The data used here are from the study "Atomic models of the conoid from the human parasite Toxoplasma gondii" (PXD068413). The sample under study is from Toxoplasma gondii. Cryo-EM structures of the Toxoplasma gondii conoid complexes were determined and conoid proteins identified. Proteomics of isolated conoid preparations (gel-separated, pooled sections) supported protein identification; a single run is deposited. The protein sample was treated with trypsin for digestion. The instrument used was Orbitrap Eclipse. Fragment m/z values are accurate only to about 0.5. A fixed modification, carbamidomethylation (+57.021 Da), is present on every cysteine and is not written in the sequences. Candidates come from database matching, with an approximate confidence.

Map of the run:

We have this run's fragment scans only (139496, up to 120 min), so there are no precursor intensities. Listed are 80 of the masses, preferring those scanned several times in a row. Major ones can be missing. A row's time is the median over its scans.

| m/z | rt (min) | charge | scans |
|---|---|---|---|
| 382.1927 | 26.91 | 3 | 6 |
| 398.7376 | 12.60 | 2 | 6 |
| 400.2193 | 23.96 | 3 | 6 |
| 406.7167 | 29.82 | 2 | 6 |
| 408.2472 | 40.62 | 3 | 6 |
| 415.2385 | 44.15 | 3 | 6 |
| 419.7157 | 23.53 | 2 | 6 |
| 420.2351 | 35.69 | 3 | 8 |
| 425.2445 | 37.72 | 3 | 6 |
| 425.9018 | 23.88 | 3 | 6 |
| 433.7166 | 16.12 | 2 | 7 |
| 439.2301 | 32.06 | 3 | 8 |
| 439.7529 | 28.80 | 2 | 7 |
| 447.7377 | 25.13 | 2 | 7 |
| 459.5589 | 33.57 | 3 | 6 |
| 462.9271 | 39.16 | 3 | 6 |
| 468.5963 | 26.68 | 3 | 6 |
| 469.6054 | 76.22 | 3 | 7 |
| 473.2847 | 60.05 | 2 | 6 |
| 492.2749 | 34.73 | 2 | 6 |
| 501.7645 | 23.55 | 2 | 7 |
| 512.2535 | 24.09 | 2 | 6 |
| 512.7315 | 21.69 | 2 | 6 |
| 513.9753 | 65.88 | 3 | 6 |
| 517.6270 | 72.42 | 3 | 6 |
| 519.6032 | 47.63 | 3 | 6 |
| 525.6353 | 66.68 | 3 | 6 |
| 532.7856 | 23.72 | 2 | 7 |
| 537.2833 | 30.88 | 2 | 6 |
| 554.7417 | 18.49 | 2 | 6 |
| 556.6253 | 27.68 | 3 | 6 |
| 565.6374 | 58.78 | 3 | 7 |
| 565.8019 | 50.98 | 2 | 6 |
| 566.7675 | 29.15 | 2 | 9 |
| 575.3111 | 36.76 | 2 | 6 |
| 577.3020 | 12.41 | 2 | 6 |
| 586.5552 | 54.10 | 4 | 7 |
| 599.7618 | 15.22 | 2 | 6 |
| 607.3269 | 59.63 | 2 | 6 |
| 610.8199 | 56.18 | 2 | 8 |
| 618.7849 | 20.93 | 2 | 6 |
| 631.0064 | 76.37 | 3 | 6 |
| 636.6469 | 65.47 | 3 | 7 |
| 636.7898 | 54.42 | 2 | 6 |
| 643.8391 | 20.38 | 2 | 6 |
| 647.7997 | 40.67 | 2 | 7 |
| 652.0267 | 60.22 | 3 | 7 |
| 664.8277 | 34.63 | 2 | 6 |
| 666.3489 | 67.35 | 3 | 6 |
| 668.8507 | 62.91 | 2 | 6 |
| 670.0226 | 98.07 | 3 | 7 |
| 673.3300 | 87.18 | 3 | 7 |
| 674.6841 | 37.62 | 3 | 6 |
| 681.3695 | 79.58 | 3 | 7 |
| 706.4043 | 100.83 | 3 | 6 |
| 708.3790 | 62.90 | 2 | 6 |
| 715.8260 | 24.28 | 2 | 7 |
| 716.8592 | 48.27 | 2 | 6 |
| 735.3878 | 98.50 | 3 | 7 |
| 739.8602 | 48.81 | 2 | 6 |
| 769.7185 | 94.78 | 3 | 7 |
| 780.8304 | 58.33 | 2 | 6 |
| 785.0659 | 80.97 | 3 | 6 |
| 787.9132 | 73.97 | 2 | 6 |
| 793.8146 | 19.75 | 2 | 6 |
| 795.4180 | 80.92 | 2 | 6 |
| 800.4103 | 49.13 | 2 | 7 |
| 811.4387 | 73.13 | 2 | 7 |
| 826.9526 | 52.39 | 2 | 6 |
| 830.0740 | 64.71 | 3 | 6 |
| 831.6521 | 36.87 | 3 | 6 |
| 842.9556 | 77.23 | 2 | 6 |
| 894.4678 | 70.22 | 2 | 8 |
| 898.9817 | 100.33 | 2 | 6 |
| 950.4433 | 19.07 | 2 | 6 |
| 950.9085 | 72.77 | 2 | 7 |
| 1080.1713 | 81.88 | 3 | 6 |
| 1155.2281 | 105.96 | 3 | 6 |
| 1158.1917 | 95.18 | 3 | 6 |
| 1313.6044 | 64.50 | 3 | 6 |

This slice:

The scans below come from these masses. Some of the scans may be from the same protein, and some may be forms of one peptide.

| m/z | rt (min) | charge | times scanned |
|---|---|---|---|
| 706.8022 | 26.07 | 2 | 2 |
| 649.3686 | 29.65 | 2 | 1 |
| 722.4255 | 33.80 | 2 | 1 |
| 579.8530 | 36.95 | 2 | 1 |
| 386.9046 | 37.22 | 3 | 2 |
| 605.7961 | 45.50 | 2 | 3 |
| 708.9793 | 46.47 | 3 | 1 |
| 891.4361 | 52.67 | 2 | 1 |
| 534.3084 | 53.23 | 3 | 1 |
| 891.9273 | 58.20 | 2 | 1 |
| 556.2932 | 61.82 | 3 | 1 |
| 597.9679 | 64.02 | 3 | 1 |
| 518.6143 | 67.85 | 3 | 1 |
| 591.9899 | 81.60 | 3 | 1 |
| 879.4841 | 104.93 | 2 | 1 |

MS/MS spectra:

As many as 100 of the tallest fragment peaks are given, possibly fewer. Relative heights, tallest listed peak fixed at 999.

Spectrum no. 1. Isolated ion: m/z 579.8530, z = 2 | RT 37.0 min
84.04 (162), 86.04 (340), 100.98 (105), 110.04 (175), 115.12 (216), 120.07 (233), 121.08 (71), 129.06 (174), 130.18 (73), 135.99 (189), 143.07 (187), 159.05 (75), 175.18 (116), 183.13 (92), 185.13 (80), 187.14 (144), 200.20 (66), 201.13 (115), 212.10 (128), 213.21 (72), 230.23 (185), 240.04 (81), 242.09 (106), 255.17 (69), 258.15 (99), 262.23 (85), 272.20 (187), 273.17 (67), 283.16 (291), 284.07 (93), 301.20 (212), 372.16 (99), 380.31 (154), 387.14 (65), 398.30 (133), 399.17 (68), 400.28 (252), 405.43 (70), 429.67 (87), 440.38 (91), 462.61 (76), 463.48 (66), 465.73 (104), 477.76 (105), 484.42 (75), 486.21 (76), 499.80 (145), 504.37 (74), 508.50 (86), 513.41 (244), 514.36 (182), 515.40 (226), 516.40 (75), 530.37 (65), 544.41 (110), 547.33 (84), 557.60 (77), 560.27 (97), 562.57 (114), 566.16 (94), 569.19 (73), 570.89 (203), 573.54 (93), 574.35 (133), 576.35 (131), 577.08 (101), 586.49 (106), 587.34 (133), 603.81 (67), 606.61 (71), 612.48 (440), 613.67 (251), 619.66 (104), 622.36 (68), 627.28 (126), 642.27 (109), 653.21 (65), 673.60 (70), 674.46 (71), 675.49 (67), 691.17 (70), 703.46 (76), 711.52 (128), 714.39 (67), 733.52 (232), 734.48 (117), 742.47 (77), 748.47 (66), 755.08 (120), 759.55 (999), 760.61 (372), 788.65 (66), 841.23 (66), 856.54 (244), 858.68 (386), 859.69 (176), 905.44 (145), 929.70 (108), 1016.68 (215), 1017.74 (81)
Ranked matches: {"AASAVFVLKPR": "confident"}
Matched peaks: 86.04: L/I immonium, 115.12: a2, 120.07: F immonium, 143.07: b2, 175.18: y1, 212.10: b3-H2O, 230.23: b3, 255.17: y2-NH3, 272.20: y2, 283.16: b4-H2O, 301.20: b4, 380.31: y6^2+, 400.28: y3 or b5, 513.41: y4, 544.41: y10^2+, 547.33: b6, 570.89: precursor-H2O^2+, 612.48: y5, 759.55: y6, 760.61: y6 isotope, 858.68: y7, 859.69: y7 isotope, 929.70: y8, 1016.68: y9, 1017.74: y9 isotope

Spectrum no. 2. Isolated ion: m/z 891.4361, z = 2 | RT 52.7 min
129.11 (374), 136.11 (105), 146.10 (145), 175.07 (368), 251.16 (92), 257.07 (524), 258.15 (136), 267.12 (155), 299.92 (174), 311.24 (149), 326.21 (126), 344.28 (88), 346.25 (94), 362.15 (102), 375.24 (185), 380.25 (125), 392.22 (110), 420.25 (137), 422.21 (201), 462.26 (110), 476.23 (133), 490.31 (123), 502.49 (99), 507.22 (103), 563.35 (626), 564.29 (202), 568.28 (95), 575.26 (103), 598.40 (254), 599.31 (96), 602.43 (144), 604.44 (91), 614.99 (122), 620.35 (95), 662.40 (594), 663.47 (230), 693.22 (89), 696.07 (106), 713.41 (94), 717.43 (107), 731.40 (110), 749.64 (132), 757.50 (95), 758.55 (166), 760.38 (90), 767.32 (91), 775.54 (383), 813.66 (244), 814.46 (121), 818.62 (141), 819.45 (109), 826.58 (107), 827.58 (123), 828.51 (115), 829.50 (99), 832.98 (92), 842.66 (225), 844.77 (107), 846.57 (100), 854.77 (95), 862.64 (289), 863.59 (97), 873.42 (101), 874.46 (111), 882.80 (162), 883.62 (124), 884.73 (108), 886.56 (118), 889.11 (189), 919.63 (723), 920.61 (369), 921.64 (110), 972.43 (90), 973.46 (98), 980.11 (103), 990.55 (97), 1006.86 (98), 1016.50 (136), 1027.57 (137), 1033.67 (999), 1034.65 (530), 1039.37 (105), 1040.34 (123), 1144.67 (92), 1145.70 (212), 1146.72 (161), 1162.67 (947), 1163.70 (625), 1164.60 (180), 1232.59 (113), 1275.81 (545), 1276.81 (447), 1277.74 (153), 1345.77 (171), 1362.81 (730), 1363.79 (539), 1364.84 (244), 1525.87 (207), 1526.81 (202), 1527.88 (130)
Ranked matches: {"GAQYSLENGSIVSTAER": "confident"}
Matched peaks: 129.11: b2, 136.11: Y immonium, 175.07: y1, 257.07: b3, 375.24: y3, 392.22: a4, 420.25: b4, 476.23: y4, 490.31: b5-NH3, 507.22: b5, 563.35: y5, 564.29: y5 isotope, 602.43: b6-H2O, 620.35: b6, 662.40: y6, 663.47: y6 isotope, 731.40: b7-H2O, 757.50: y7-H2O, 758.55: y7-NH3, 775.54: y7, 827.58: y15^2+, 846.57: b8-NH3, 862.64: y8, 882.80: precursor-H2O^2+, 919.63: y9, 990.55: b10-NH3, 1033.67: y10, 1034.65: y10 isotope, 1144.67: y11-H2O, 1145.70: y11-NH3, 1146.72: y11-NH3 isotope, 1162.67: y11, 1163.70: y11 isotope, 1275.81: y12, 1276.81: y12 isotope, 1345.77: y13-NH3, 1362.81: y13, 1363.79: y13 isotope, 1525.87: y14, 1526.81: y14 isotope

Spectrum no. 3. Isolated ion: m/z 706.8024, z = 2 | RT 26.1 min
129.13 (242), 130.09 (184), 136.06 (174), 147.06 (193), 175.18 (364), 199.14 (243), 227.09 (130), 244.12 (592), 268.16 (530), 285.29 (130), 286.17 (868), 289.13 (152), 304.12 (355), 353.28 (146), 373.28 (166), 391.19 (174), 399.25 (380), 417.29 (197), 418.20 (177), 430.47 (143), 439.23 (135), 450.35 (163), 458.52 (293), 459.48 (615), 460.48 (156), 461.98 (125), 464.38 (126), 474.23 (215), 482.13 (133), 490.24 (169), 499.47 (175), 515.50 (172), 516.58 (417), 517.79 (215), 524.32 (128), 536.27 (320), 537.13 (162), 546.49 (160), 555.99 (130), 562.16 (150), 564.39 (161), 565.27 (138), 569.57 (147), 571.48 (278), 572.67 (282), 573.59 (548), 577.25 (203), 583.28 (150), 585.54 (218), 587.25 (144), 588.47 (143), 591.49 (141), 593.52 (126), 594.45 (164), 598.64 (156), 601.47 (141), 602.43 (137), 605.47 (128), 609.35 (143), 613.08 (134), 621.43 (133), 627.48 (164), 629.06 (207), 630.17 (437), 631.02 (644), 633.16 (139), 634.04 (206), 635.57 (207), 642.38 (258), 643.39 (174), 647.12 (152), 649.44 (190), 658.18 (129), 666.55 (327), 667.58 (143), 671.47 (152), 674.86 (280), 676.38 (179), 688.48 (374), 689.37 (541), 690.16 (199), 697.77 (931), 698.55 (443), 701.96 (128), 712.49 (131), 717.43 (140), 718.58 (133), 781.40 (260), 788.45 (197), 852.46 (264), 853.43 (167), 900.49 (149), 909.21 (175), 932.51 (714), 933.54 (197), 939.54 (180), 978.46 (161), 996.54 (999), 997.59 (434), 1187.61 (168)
Ranked matches: {"[+42.0106]-SSSLGSADTM[+15.9949]ENR": "confident"}
Matched peaks: 130.09: b1, 175.18: y1, 199.14: b2-H2O, 286.17: b3-H2O, 289.13: y2, 304.12: b3, 399.25: b4-H2O, 417.29: b4, 474.23: b5, 642.38: y12^2+, 666.55: y5, 667.58: y5 isotope, 697.77: precursor-H2O^2+, 781.40: y6, 852.46: y7, 853.43: y7 isotope, 939.54: y8, 996.54: y9, 997.59: y9 isotope

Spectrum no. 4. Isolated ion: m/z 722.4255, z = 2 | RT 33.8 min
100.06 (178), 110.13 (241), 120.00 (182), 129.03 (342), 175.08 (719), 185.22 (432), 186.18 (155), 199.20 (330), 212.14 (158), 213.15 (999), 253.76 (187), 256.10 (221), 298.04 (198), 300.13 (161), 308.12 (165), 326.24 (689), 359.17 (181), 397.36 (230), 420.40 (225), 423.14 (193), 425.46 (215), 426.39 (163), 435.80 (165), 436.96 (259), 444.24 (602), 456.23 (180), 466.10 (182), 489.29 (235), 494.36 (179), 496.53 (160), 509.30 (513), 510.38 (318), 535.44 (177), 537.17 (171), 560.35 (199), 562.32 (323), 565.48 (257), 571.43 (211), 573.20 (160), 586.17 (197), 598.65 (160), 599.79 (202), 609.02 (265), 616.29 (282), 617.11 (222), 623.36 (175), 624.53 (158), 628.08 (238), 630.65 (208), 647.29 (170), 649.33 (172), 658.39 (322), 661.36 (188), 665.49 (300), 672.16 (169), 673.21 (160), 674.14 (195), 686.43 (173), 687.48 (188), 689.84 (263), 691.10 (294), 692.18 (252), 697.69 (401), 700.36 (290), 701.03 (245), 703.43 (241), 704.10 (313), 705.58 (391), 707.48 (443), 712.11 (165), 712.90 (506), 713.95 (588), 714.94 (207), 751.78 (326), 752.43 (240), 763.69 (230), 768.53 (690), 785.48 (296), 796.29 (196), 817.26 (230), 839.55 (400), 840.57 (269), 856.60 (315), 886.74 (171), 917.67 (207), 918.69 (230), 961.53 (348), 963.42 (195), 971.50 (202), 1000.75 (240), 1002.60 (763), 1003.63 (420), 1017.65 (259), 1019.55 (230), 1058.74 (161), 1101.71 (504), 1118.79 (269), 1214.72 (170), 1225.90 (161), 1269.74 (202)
Ranked matches: {"VLIVYAGQRPATR": "confident"}
Matched peaks: 175.08: y1, 185.22: a2, 213.15: b2, 326.24: b3, 397.36: a4, 444.24: y4, 560.35: a5, 616.29: y11^2+, 785.48: y7, 856.60: y8, 1019.55: y9, 1269.74: b12

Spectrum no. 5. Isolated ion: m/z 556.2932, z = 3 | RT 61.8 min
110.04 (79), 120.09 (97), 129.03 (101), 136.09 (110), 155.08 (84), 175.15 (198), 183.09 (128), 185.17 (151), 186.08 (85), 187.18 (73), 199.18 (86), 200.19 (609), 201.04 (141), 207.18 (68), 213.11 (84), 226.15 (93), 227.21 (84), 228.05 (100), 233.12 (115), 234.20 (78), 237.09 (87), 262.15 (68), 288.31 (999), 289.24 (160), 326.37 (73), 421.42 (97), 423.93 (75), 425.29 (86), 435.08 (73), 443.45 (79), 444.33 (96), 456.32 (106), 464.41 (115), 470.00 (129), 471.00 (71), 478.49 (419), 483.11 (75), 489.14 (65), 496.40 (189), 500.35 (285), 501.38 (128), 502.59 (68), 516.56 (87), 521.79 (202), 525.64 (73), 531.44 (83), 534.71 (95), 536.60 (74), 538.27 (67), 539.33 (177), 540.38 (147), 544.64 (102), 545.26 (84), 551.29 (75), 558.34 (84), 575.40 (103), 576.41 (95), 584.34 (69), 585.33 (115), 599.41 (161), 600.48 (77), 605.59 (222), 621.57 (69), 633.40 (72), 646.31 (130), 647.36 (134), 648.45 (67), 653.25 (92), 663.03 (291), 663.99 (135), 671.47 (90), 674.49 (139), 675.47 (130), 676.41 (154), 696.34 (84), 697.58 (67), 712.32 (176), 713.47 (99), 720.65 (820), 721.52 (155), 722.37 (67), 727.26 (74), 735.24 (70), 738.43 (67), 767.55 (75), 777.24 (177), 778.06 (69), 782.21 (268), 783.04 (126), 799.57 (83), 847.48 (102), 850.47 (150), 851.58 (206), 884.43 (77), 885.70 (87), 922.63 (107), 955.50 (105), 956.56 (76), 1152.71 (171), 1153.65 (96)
Ranked matches: {"NLDDGRFHIVPDLR": "confident"}
Matched peaks: 110.04: H immonium, 120.09: F immonium, 175.15: y1, 200.19: a2, 288.31: y2, 425.29: y7^2+, 478.49: b8^2+, 500.35: y4, 501.38: y4 isotope, 534.71: b9^2+, 584.34: b10^2+, 599.41: y5, 600.48: y5 isotope, 605.59: y10^2+, 663.03: y11^2+, 671.47: b6, 720.65: y12^2+, 777.24: y13^2+, 955.50: b8, 956.56: b8 isotope, 1152.71: y9, 1153.65: y9 isotope

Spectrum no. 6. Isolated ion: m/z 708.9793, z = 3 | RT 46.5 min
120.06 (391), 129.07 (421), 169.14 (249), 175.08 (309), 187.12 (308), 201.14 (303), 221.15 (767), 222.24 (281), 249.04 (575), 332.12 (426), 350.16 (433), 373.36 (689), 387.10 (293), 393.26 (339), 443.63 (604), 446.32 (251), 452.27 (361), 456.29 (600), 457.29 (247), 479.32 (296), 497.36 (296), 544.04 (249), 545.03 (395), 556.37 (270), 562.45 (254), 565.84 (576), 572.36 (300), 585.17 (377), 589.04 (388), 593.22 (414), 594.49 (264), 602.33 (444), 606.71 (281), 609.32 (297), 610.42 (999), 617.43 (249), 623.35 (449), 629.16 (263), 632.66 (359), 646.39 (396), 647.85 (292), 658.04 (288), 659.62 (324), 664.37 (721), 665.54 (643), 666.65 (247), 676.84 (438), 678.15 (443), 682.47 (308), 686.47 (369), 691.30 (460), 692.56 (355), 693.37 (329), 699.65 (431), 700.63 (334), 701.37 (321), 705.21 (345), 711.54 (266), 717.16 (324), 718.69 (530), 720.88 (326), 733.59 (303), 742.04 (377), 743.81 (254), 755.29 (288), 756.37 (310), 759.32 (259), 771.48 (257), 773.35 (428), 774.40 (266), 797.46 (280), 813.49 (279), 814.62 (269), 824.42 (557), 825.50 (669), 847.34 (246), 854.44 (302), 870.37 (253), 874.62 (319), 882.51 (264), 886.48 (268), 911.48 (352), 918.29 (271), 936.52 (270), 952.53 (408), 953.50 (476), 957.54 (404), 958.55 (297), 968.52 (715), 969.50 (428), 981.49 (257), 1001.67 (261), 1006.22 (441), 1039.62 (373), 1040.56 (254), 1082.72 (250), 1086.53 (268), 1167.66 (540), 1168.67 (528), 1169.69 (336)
Ranked matches: {"HHSM[+15.9949]TYLAEAGSCAAEFAR": "confident"}
Matched peaks: 120.06: F immonium, 175.08: y1, 393.26: y3, 479.32: b8^2+, 544.04: b9^2+, 585.17: y11^2+, 610.42: b5, 664.37: y6, 676.84: y13^2+, 755.29: b6-H2O, 773.35: b6, 774.40: b6 isotope, 824.42: y7, 882.51: y16^2+, 886.48: b7, 911.48: y8, 957.54: b8, 958.55: b8 isotope, 968.52: y9, 969.50: y9 isotope, 1039.62: y10, 1040.56: y10 isotope, 1086.53: b9

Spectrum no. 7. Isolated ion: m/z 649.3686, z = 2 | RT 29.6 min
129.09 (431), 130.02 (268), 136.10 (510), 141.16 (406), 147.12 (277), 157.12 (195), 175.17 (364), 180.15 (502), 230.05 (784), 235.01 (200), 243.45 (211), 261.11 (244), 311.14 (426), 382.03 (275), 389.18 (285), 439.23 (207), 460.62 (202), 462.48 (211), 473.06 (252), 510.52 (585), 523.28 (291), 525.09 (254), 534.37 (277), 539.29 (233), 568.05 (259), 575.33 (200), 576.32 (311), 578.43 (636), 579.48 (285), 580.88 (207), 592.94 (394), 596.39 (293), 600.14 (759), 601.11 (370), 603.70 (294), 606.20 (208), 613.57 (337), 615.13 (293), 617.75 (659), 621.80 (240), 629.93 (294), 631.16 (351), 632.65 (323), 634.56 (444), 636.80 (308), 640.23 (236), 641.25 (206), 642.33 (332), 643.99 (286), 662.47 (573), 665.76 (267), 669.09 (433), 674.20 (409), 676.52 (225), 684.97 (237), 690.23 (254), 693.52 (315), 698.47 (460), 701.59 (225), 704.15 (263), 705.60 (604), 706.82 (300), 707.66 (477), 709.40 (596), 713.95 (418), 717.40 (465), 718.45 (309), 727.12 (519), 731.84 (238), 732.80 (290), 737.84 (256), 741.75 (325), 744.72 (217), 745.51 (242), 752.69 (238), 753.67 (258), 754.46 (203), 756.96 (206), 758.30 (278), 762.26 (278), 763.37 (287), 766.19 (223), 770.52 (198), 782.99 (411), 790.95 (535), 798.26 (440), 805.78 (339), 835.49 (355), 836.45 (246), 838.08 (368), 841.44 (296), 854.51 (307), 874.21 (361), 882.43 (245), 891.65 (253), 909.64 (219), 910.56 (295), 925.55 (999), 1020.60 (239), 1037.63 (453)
Ranked matches: {"IM[+15.9949]QTVLAHLQK": "fairly confident"}
Matched peaks: 129.09: y1-H2O, 147.12: y1, 261.11: b2, 389.18: b3, 592.94: y10^2+, 596.39: y5, 640.23: precursor-H2O^2+, 709.40: y6, 909.64: y8, 910.56: b8, 1020.60: y9-NH3, 1037.63: y9

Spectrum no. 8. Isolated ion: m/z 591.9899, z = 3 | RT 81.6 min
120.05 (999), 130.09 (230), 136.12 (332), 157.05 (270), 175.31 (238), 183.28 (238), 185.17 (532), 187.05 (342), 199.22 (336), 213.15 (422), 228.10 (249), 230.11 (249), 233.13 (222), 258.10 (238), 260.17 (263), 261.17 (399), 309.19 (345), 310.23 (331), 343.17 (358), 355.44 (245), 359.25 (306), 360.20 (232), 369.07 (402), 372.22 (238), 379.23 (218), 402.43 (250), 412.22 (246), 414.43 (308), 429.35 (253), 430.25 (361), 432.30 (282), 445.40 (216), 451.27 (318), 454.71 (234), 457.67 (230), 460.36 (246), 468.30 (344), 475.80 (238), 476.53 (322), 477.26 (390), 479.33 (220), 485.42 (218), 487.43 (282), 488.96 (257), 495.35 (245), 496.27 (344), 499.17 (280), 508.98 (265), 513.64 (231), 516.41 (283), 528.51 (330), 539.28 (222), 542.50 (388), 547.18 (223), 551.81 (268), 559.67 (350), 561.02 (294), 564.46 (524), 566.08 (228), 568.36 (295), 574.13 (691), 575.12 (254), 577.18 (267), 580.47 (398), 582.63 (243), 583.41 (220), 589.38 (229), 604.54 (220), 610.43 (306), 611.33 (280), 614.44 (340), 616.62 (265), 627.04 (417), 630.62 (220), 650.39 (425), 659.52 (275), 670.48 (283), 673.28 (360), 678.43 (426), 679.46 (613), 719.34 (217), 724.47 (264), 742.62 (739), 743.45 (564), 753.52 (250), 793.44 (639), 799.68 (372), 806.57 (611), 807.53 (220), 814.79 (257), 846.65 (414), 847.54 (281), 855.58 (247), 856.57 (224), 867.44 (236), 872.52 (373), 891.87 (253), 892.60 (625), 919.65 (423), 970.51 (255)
Ranked matches: {"INDAAGSIILQTM[+15.9949]AALR": "confident"}
Matched peaks: 175.31: y1, 343.17: b3, 359.25: y3, 414.43: b4, 430.25: y4, 460.36: y8^2+, 485.42: b5, 542.50: b6, 673.28: b13^2+, 678.43: y6, 742.62: b8, 806.57: y7, 807.53: y7 isotope, 855.58: b9, 919.65: y8

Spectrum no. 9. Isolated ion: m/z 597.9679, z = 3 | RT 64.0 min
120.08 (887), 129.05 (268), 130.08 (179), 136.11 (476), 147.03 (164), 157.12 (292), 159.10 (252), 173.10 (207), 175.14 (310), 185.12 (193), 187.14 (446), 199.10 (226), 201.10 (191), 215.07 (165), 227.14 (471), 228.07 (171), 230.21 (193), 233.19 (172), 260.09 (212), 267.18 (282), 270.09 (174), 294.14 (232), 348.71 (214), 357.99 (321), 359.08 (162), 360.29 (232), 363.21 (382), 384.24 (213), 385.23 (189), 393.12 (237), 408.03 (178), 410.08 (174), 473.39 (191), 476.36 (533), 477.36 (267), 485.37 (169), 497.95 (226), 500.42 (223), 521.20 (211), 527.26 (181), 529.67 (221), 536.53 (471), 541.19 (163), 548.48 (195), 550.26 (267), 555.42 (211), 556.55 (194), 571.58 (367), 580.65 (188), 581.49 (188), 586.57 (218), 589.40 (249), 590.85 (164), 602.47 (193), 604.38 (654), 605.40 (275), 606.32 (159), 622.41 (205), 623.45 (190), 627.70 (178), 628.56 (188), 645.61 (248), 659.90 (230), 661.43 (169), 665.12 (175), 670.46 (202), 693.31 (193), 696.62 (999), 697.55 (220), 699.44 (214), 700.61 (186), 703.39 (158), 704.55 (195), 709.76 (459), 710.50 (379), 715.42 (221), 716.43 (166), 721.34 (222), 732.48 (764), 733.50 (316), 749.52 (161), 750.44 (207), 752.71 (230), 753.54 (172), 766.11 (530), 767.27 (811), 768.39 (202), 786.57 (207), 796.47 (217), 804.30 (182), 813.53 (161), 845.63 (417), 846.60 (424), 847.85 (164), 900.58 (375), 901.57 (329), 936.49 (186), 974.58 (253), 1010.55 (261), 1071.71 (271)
Ranked matches: {"YNDQSLPEIQQLSTR": "confident"}
Matched peaks: 136.11: Y immonium, 157.12: y1-H2O, 175.14: y1, 363.21: y3, 393.12: b3, 476.36: y4, 521.20: b4, 536.53: y9^2+, 604.38: y5, 605.40: y5 isotope, 703.39: b6-H2O, 715.42: b12^2+ or y6-NH3, 721.34: b6, 732.48: y6, 733.50: y6 isotope, 845.63: y7, 974.58: y8, 1071.71: y9

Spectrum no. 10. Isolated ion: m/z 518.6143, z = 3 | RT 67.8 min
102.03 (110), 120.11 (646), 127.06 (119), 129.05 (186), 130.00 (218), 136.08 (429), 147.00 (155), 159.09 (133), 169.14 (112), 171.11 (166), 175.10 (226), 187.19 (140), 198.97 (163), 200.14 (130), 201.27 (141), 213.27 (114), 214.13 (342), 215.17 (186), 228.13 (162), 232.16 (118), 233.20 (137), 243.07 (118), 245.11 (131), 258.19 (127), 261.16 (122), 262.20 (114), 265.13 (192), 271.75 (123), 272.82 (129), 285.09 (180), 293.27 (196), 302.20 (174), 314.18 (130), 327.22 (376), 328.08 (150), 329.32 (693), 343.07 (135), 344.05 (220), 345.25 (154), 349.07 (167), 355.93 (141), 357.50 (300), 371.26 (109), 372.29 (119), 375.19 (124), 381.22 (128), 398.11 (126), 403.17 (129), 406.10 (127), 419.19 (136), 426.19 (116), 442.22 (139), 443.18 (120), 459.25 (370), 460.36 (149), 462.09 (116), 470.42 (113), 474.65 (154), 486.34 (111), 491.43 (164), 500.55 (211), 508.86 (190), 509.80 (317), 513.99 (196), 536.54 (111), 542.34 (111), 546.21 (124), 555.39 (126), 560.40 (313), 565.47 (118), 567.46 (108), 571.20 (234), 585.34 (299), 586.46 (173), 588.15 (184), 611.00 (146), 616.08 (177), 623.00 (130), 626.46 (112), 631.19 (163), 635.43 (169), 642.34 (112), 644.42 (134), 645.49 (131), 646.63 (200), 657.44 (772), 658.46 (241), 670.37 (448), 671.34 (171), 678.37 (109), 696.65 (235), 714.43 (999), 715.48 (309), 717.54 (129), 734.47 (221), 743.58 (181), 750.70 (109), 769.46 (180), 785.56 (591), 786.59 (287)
Ranked matches: {"VNIVDEVAGPTNLGR": "confident"}
Matched peaks: 175.10: y1, 214.13: b2, 232.16: y2, 327.22: b3, 329.32: y6^2+, 345.25: y3, 357.50: y7^2+, 459.25: y4, 460.36: y4 isotope, 542.34: y5-H2O, 560.40: y5, 657.44: y6, 658.46: y6 isotope, 670.37: b6, 671.34: b6 isotope, 714.43: y7, 715.48: y7 isotope, 769.46: b7, 785.56: y8, 786.59: y8 isotope

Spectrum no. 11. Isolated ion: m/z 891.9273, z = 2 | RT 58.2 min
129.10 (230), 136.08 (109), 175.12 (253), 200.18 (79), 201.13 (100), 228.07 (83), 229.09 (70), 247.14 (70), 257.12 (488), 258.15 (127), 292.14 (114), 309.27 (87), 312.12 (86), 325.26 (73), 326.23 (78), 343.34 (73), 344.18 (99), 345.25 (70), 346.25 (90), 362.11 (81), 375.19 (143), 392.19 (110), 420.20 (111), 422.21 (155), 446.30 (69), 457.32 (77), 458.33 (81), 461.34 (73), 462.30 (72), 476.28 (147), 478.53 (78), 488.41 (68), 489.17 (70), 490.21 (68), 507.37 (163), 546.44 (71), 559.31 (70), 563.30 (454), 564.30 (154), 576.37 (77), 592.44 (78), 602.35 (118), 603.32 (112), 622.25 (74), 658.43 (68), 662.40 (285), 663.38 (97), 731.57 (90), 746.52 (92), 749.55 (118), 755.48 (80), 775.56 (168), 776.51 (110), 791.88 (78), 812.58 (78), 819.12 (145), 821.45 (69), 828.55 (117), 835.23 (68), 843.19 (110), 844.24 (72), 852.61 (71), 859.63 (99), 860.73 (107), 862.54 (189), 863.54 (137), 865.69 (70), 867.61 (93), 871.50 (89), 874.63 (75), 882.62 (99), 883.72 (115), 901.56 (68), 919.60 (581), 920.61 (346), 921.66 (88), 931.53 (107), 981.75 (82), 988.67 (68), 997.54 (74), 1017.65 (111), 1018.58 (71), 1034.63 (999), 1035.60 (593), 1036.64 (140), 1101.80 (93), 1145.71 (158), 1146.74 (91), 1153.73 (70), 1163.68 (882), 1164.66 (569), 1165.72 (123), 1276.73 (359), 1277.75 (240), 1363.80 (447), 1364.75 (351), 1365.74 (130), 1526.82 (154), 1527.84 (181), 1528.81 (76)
Relative to scan 2, the neutral mass is about 0.98 Da heavier. Recurring here: that scan's y1, y3, y4, y5, y6, y7, y8 and y9.
Ranked matches: {"GAQYSLEN[+0.9840]GSIVSTAER": "confident"}
Matched peaks: 129.10: b2, 136.08: Y immonium, 175.12: y1, 257.12: b3, 375.19: y3, 392.19: a4, 420.20: b4, 458.33: y4-H2O, 476.28: y4, 489.17: b5-H2O, 507.37: b5, 546.44: y5-NH3, 563.30: y5, 564.30: y5 isotope, 592.44: a6, 602.35: b6-H2O, 662.40: y6, 663.38: y6 isotope, 749.55: b7, 775.56: y7, 776.51: y7 isotope, 819.12: y15-H2O^2+, 862.54: y8, 901.56: y9-H2O, 919.60: y9, 920.61: y9 isotope, 1034.63: y10, 1035.60: y10 isotope, 1163.68: y11, 1164.66: y11 isotope, 1276.73: y12, 1277.75: y12 isotope, 1363.80: y13, 1364.75: y13 isotope, 1526.82: y14, 1527.84: y14 isotope

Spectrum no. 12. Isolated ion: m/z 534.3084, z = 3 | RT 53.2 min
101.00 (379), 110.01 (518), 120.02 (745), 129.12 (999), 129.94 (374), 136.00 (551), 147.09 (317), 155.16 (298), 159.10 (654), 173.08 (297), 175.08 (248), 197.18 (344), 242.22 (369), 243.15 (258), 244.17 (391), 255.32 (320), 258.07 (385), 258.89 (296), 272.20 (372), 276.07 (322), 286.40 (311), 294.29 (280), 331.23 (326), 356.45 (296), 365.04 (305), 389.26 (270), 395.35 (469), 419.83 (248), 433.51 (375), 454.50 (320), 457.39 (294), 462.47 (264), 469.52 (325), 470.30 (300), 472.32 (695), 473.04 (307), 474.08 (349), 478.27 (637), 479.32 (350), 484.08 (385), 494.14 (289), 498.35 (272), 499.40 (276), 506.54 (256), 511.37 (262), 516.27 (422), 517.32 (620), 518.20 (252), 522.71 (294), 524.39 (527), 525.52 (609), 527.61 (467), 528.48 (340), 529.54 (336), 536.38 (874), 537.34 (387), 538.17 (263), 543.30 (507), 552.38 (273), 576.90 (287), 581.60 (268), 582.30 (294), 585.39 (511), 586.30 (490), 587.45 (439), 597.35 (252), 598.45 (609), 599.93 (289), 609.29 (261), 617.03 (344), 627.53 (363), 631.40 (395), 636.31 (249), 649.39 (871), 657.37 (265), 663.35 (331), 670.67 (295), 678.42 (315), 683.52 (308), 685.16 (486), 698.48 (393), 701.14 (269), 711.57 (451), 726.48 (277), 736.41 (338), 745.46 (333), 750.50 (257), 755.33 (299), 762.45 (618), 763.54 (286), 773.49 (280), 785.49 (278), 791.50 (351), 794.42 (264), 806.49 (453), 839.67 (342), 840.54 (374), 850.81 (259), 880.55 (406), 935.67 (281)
Ranked matches: {"LKQVELQLLGNAM[+15.9949]K": "confident"}
Matched peaks: 147.09: y1, 242.22: b2, 294.29: y2, 356.45: b6^2+, 479.32: y4, 536.38: y5, 537.34: y5 isotope, 598.45: b5, 631.40: y6-H2O, 649.39: y6, 711.57: b6, 762.45: y7, 763.54: y7 isotope, 839.67: b7

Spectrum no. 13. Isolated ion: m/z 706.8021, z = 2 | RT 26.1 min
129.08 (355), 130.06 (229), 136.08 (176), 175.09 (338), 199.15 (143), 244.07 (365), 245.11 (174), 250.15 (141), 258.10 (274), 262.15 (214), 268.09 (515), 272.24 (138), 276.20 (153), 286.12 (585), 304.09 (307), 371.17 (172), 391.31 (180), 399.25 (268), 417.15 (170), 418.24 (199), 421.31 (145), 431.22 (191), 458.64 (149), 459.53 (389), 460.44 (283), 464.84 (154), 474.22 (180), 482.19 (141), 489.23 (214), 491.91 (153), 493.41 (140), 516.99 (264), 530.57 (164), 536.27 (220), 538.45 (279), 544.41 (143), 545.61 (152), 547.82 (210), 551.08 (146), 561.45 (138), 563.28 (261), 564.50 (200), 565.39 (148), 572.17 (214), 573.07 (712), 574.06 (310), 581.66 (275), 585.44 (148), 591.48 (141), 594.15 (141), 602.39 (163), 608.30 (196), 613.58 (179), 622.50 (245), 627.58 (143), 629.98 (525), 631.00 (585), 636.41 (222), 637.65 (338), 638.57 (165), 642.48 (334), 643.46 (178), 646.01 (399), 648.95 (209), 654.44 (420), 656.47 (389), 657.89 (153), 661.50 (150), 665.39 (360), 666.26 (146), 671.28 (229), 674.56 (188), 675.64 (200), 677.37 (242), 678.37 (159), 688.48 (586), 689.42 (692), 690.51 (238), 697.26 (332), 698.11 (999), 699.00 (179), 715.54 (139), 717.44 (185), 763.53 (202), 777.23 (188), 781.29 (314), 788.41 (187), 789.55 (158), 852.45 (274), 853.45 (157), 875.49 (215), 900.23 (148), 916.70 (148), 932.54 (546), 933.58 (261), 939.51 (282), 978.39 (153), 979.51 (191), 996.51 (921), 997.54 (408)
Same precursor as scan 3 and at about the same time. Recurring here: that scan's b4, b5, y1, y6, y7, y8, y9 and y12^2+.
Ranked matches: {"[+42.0106]-SSSLGSADTM[+15.9949]ENR": "confident"}
Matched peaks: 175.09: y1, 199.15: b2-H2O, 276.20: a3, 286.12: b3-H2O, 304.09: b3, 391.31: y6^2+, 399.25: b4-H2O, 417.15: b4, 418.24: y3, 474.22: b5, 642.48: y12^2+, 698.11: precursor-H2O^2+, 781.29: y6, 852.45: y7, 853.45: y7 isotope, 939.51: y8, 996.51: y9, 997.54: y9 isotope

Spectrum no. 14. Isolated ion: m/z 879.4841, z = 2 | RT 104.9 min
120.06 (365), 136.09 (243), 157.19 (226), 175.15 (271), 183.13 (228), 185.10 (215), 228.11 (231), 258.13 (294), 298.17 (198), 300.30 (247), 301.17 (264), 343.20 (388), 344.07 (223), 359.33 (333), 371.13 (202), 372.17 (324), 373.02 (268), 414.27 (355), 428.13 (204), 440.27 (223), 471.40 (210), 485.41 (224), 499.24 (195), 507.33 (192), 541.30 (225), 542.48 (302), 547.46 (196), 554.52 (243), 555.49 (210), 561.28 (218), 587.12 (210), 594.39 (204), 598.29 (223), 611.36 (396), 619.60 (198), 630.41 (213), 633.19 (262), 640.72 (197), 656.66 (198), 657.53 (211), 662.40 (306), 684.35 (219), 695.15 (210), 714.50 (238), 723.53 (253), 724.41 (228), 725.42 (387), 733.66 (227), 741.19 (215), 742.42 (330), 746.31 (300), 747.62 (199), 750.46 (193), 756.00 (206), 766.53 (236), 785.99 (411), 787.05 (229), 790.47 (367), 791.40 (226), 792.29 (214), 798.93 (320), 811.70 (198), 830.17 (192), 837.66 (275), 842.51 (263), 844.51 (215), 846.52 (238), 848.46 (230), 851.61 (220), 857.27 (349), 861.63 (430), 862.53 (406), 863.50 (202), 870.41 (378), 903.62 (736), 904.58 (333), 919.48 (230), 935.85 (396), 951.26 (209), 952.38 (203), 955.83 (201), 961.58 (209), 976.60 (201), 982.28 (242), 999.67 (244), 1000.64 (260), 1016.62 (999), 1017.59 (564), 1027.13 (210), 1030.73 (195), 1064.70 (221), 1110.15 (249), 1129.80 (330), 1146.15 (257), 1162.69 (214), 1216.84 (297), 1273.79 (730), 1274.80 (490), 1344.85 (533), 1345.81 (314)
Compared with scan 8, the neutral mass is about 15.99 Da lighter. Recurring here: scan 8's b3, b4, b5, b8, y1 and y3. Moved by the same mass: that scan's y6 to 662.40, y7 to 790.47, y8 to 903.62.
Ranked matches: {"INDAAGSIILQTMAALR": "confident"}
Matched peaks: 157.19: y1-H2O, 175.15: y1, 228.11: b2, 343.20: b3, 359.33: y3, 414.27: b4, 485.41: b5, 561.28: y5, 611.36: b7-H2O, 662.40: y6, 725.42: b8-NH3, 742.42: b8, 790.47: y7, 791.40: y7 isotope, 870.41: precursor-H2O^2+, 903.62: y8, 904.58: y8 isotope, 999.67: y9-NH3, 1016.62: y9, 1017.59: y9 isotope, 1129.80: y10, 1216.84: y11, 1273.79: y12, 1274.80: y12 isotope, 1344.85: y13, 1345.81: y13 isotope

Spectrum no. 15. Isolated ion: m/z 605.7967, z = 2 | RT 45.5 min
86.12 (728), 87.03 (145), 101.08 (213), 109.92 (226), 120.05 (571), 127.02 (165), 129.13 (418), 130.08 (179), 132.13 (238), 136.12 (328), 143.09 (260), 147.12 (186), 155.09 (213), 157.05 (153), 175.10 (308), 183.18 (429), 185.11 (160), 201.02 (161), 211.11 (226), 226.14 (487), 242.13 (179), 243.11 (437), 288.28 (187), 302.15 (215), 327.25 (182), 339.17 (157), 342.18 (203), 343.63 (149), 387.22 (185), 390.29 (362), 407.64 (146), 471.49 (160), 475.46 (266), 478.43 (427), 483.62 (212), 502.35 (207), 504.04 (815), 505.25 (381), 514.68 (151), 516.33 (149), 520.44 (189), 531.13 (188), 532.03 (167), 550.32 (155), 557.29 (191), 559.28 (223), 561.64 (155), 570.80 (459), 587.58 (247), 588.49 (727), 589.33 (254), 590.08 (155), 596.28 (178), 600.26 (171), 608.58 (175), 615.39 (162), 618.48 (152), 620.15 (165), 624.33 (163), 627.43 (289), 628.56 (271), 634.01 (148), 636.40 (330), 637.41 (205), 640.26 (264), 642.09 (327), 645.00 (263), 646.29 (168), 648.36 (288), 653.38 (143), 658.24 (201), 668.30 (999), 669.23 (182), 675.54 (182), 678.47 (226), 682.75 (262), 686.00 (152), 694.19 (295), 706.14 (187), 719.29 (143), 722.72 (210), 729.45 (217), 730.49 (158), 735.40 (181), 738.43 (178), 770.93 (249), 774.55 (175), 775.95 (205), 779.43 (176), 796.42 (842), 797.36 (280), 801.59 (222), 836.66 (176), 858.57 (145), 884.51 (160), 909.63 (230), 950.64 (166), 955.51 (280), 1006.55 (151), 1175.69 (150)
Ranked matches: {"FGPLQYN[+0.9840]GASR": "confident"}
Matched peaks: 86.12: L/I immonium, 136.12: Y immonium, 175.10: y1, 302.15: b3, 387.22: a4, 390.29: y4, 504.04: y9^2+, 505.25: y5, 668.30: y6, 669.23: y6 isotope, 796.42: y7, 797.36: y7 isotope, 1006.55: y9

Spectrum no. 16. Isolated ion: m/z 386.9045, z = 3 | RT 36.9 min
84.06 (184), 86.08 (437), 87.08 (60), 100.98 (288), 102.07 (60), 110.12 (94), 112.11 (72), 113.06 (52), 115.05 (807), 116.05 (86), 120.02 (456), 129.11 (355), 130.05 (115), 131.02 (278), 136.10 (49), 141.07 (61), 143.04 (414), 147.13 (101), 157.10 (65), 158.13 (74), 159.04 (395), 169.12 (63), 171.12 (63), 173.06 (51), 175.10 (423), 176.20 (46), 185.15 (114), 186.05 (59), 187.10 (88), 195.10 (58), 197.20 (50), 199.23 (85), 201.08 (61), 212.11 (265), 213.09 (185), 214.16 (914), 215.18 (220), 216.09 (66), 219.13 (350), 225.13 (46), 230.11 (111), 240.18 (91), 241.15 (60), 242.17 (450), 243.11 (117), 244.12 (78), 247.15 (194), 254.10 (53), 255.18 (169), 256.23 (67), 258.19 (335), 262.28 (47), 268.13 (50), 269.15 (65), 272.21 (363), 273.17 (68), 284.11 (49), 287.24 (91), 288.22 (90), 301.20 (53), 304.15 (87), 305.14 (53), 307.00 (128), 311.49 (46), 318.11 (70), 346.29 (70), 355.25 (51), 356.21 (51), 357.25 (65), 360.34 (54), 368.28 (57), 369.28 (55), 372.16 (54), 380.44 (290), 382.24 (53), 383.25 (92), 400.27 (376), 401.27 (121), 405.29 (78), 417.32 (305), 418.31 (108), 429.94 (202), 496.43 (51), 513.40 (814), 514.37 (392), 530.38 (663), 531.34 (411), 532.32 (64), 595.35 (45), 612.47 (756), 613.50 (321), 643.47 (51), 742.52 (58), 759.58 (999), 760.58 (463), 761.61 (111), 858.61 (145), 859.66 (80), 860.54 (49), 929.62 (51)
Same neutral mass as scan 1, in a different charge state and at about the same time. Recurring here: scan 1's b3, b4, y1, y2, y4, y5, y7 and y8.
Ranked matches: {"AASAVFVLKPR": "confident"}
Matched peaks: 86.08: L/I immonium, 115.05: a2, 120.02: F immonium, 143.04: b2, 158.13: y1-NH3, 175.10: y1, 212.11: b3-H2O, 230.11: b3, 255.18: y2-NH3, 272.21: y2, 287.24: y7^3+, 301.20: b4, 307.00: y5^2+, 380.44: y6^2+ or b8^2+, 383.25: y3-NH3, 400.27: y3 or b5, 429.94: y7^2+, 513.40: y4, 612.47: y5, 613.50: y5 isotope, 759.58: y6 or b8, 858.61: y7, 859.66: y7 isotope, 929.62: y8

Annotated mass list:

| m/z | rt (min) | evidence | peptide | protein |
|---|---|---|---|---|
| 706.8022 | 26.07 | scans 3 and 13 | [+42.0106]-SSSLGSADTM[+15.9949]ENR | Uncharacterized protein (A0A125YR84) |
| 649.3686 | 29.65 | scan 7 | IM[+15.9949]QTVLAHLQK | Uncharacterized protein (A0A125YR84) |
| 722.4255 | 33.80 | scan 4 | VLIVYAGQRPATR | Uncharacterized protein (A0A125YR84) |
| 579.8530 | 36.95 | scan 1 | AASAVFVLKPR | Uncharacterized protein (A0A125YR84) |
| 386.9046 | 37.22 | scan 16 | AASAVFVLKPR | Uncharacterized protein (A0A125YR84) |
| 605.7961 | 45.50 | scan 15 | FGPLQYN[+0.9840]GASR | Uncharacterized protein (A0A125YR84) |
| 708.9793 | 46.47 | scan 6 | HHSM[+15.9949]TYLAEAGSCAAEFAR | Uncharacterized protein (A0A125YR84) |
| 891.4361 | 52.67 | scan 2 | GAQYSLENGSIVSTAER | Uncharacterized protein (A0A125YR84) |
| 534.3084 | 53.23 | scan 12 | LKQVELQLLGNAM[+15.9949]K | Uncharacterized protein (A0A125YR84) |
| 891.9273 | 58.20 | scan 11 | GAQYSLEN[+0.9840]GSIVSTAER | Uncharacterized protein (A0A125YR84) |
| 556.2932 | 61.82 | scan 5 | NLDDGRFHIVPDLR | Uncharacterized protein (A0A125YR84) |
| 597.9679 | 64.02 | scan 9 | YNDQSLPEIQQLSTR | Uncharacterized protein (A0A125YR84) |
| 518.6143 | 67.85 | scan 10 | VNIVDEVAGPTNLGR | Uncharacterized protein (A0A125YR84) |
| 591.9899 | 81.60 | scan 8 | INDAAGSIILQTM[+15.9949]AALR | Uncharacterized protein (A0A125YR84) |
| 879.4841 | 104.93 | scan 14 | INDAAGSIILQTMAALR | Uncharacterized protein (A0A125YR84) |

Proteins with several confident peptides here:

- Scans 1, 2, 3, 4, 5, 6, 7, 8, 9, 10, 11, 12, 13, 14, 15 and 16: 12 peptides of Uncharacterized protein (TGME49_309600, A0A125YR84). These scans cover residues 2-14, 182-198, 270-280, 286-300, 391-407, 430-443, 589-613, 644-654, 698-710 and 719-752 of its 960 residues.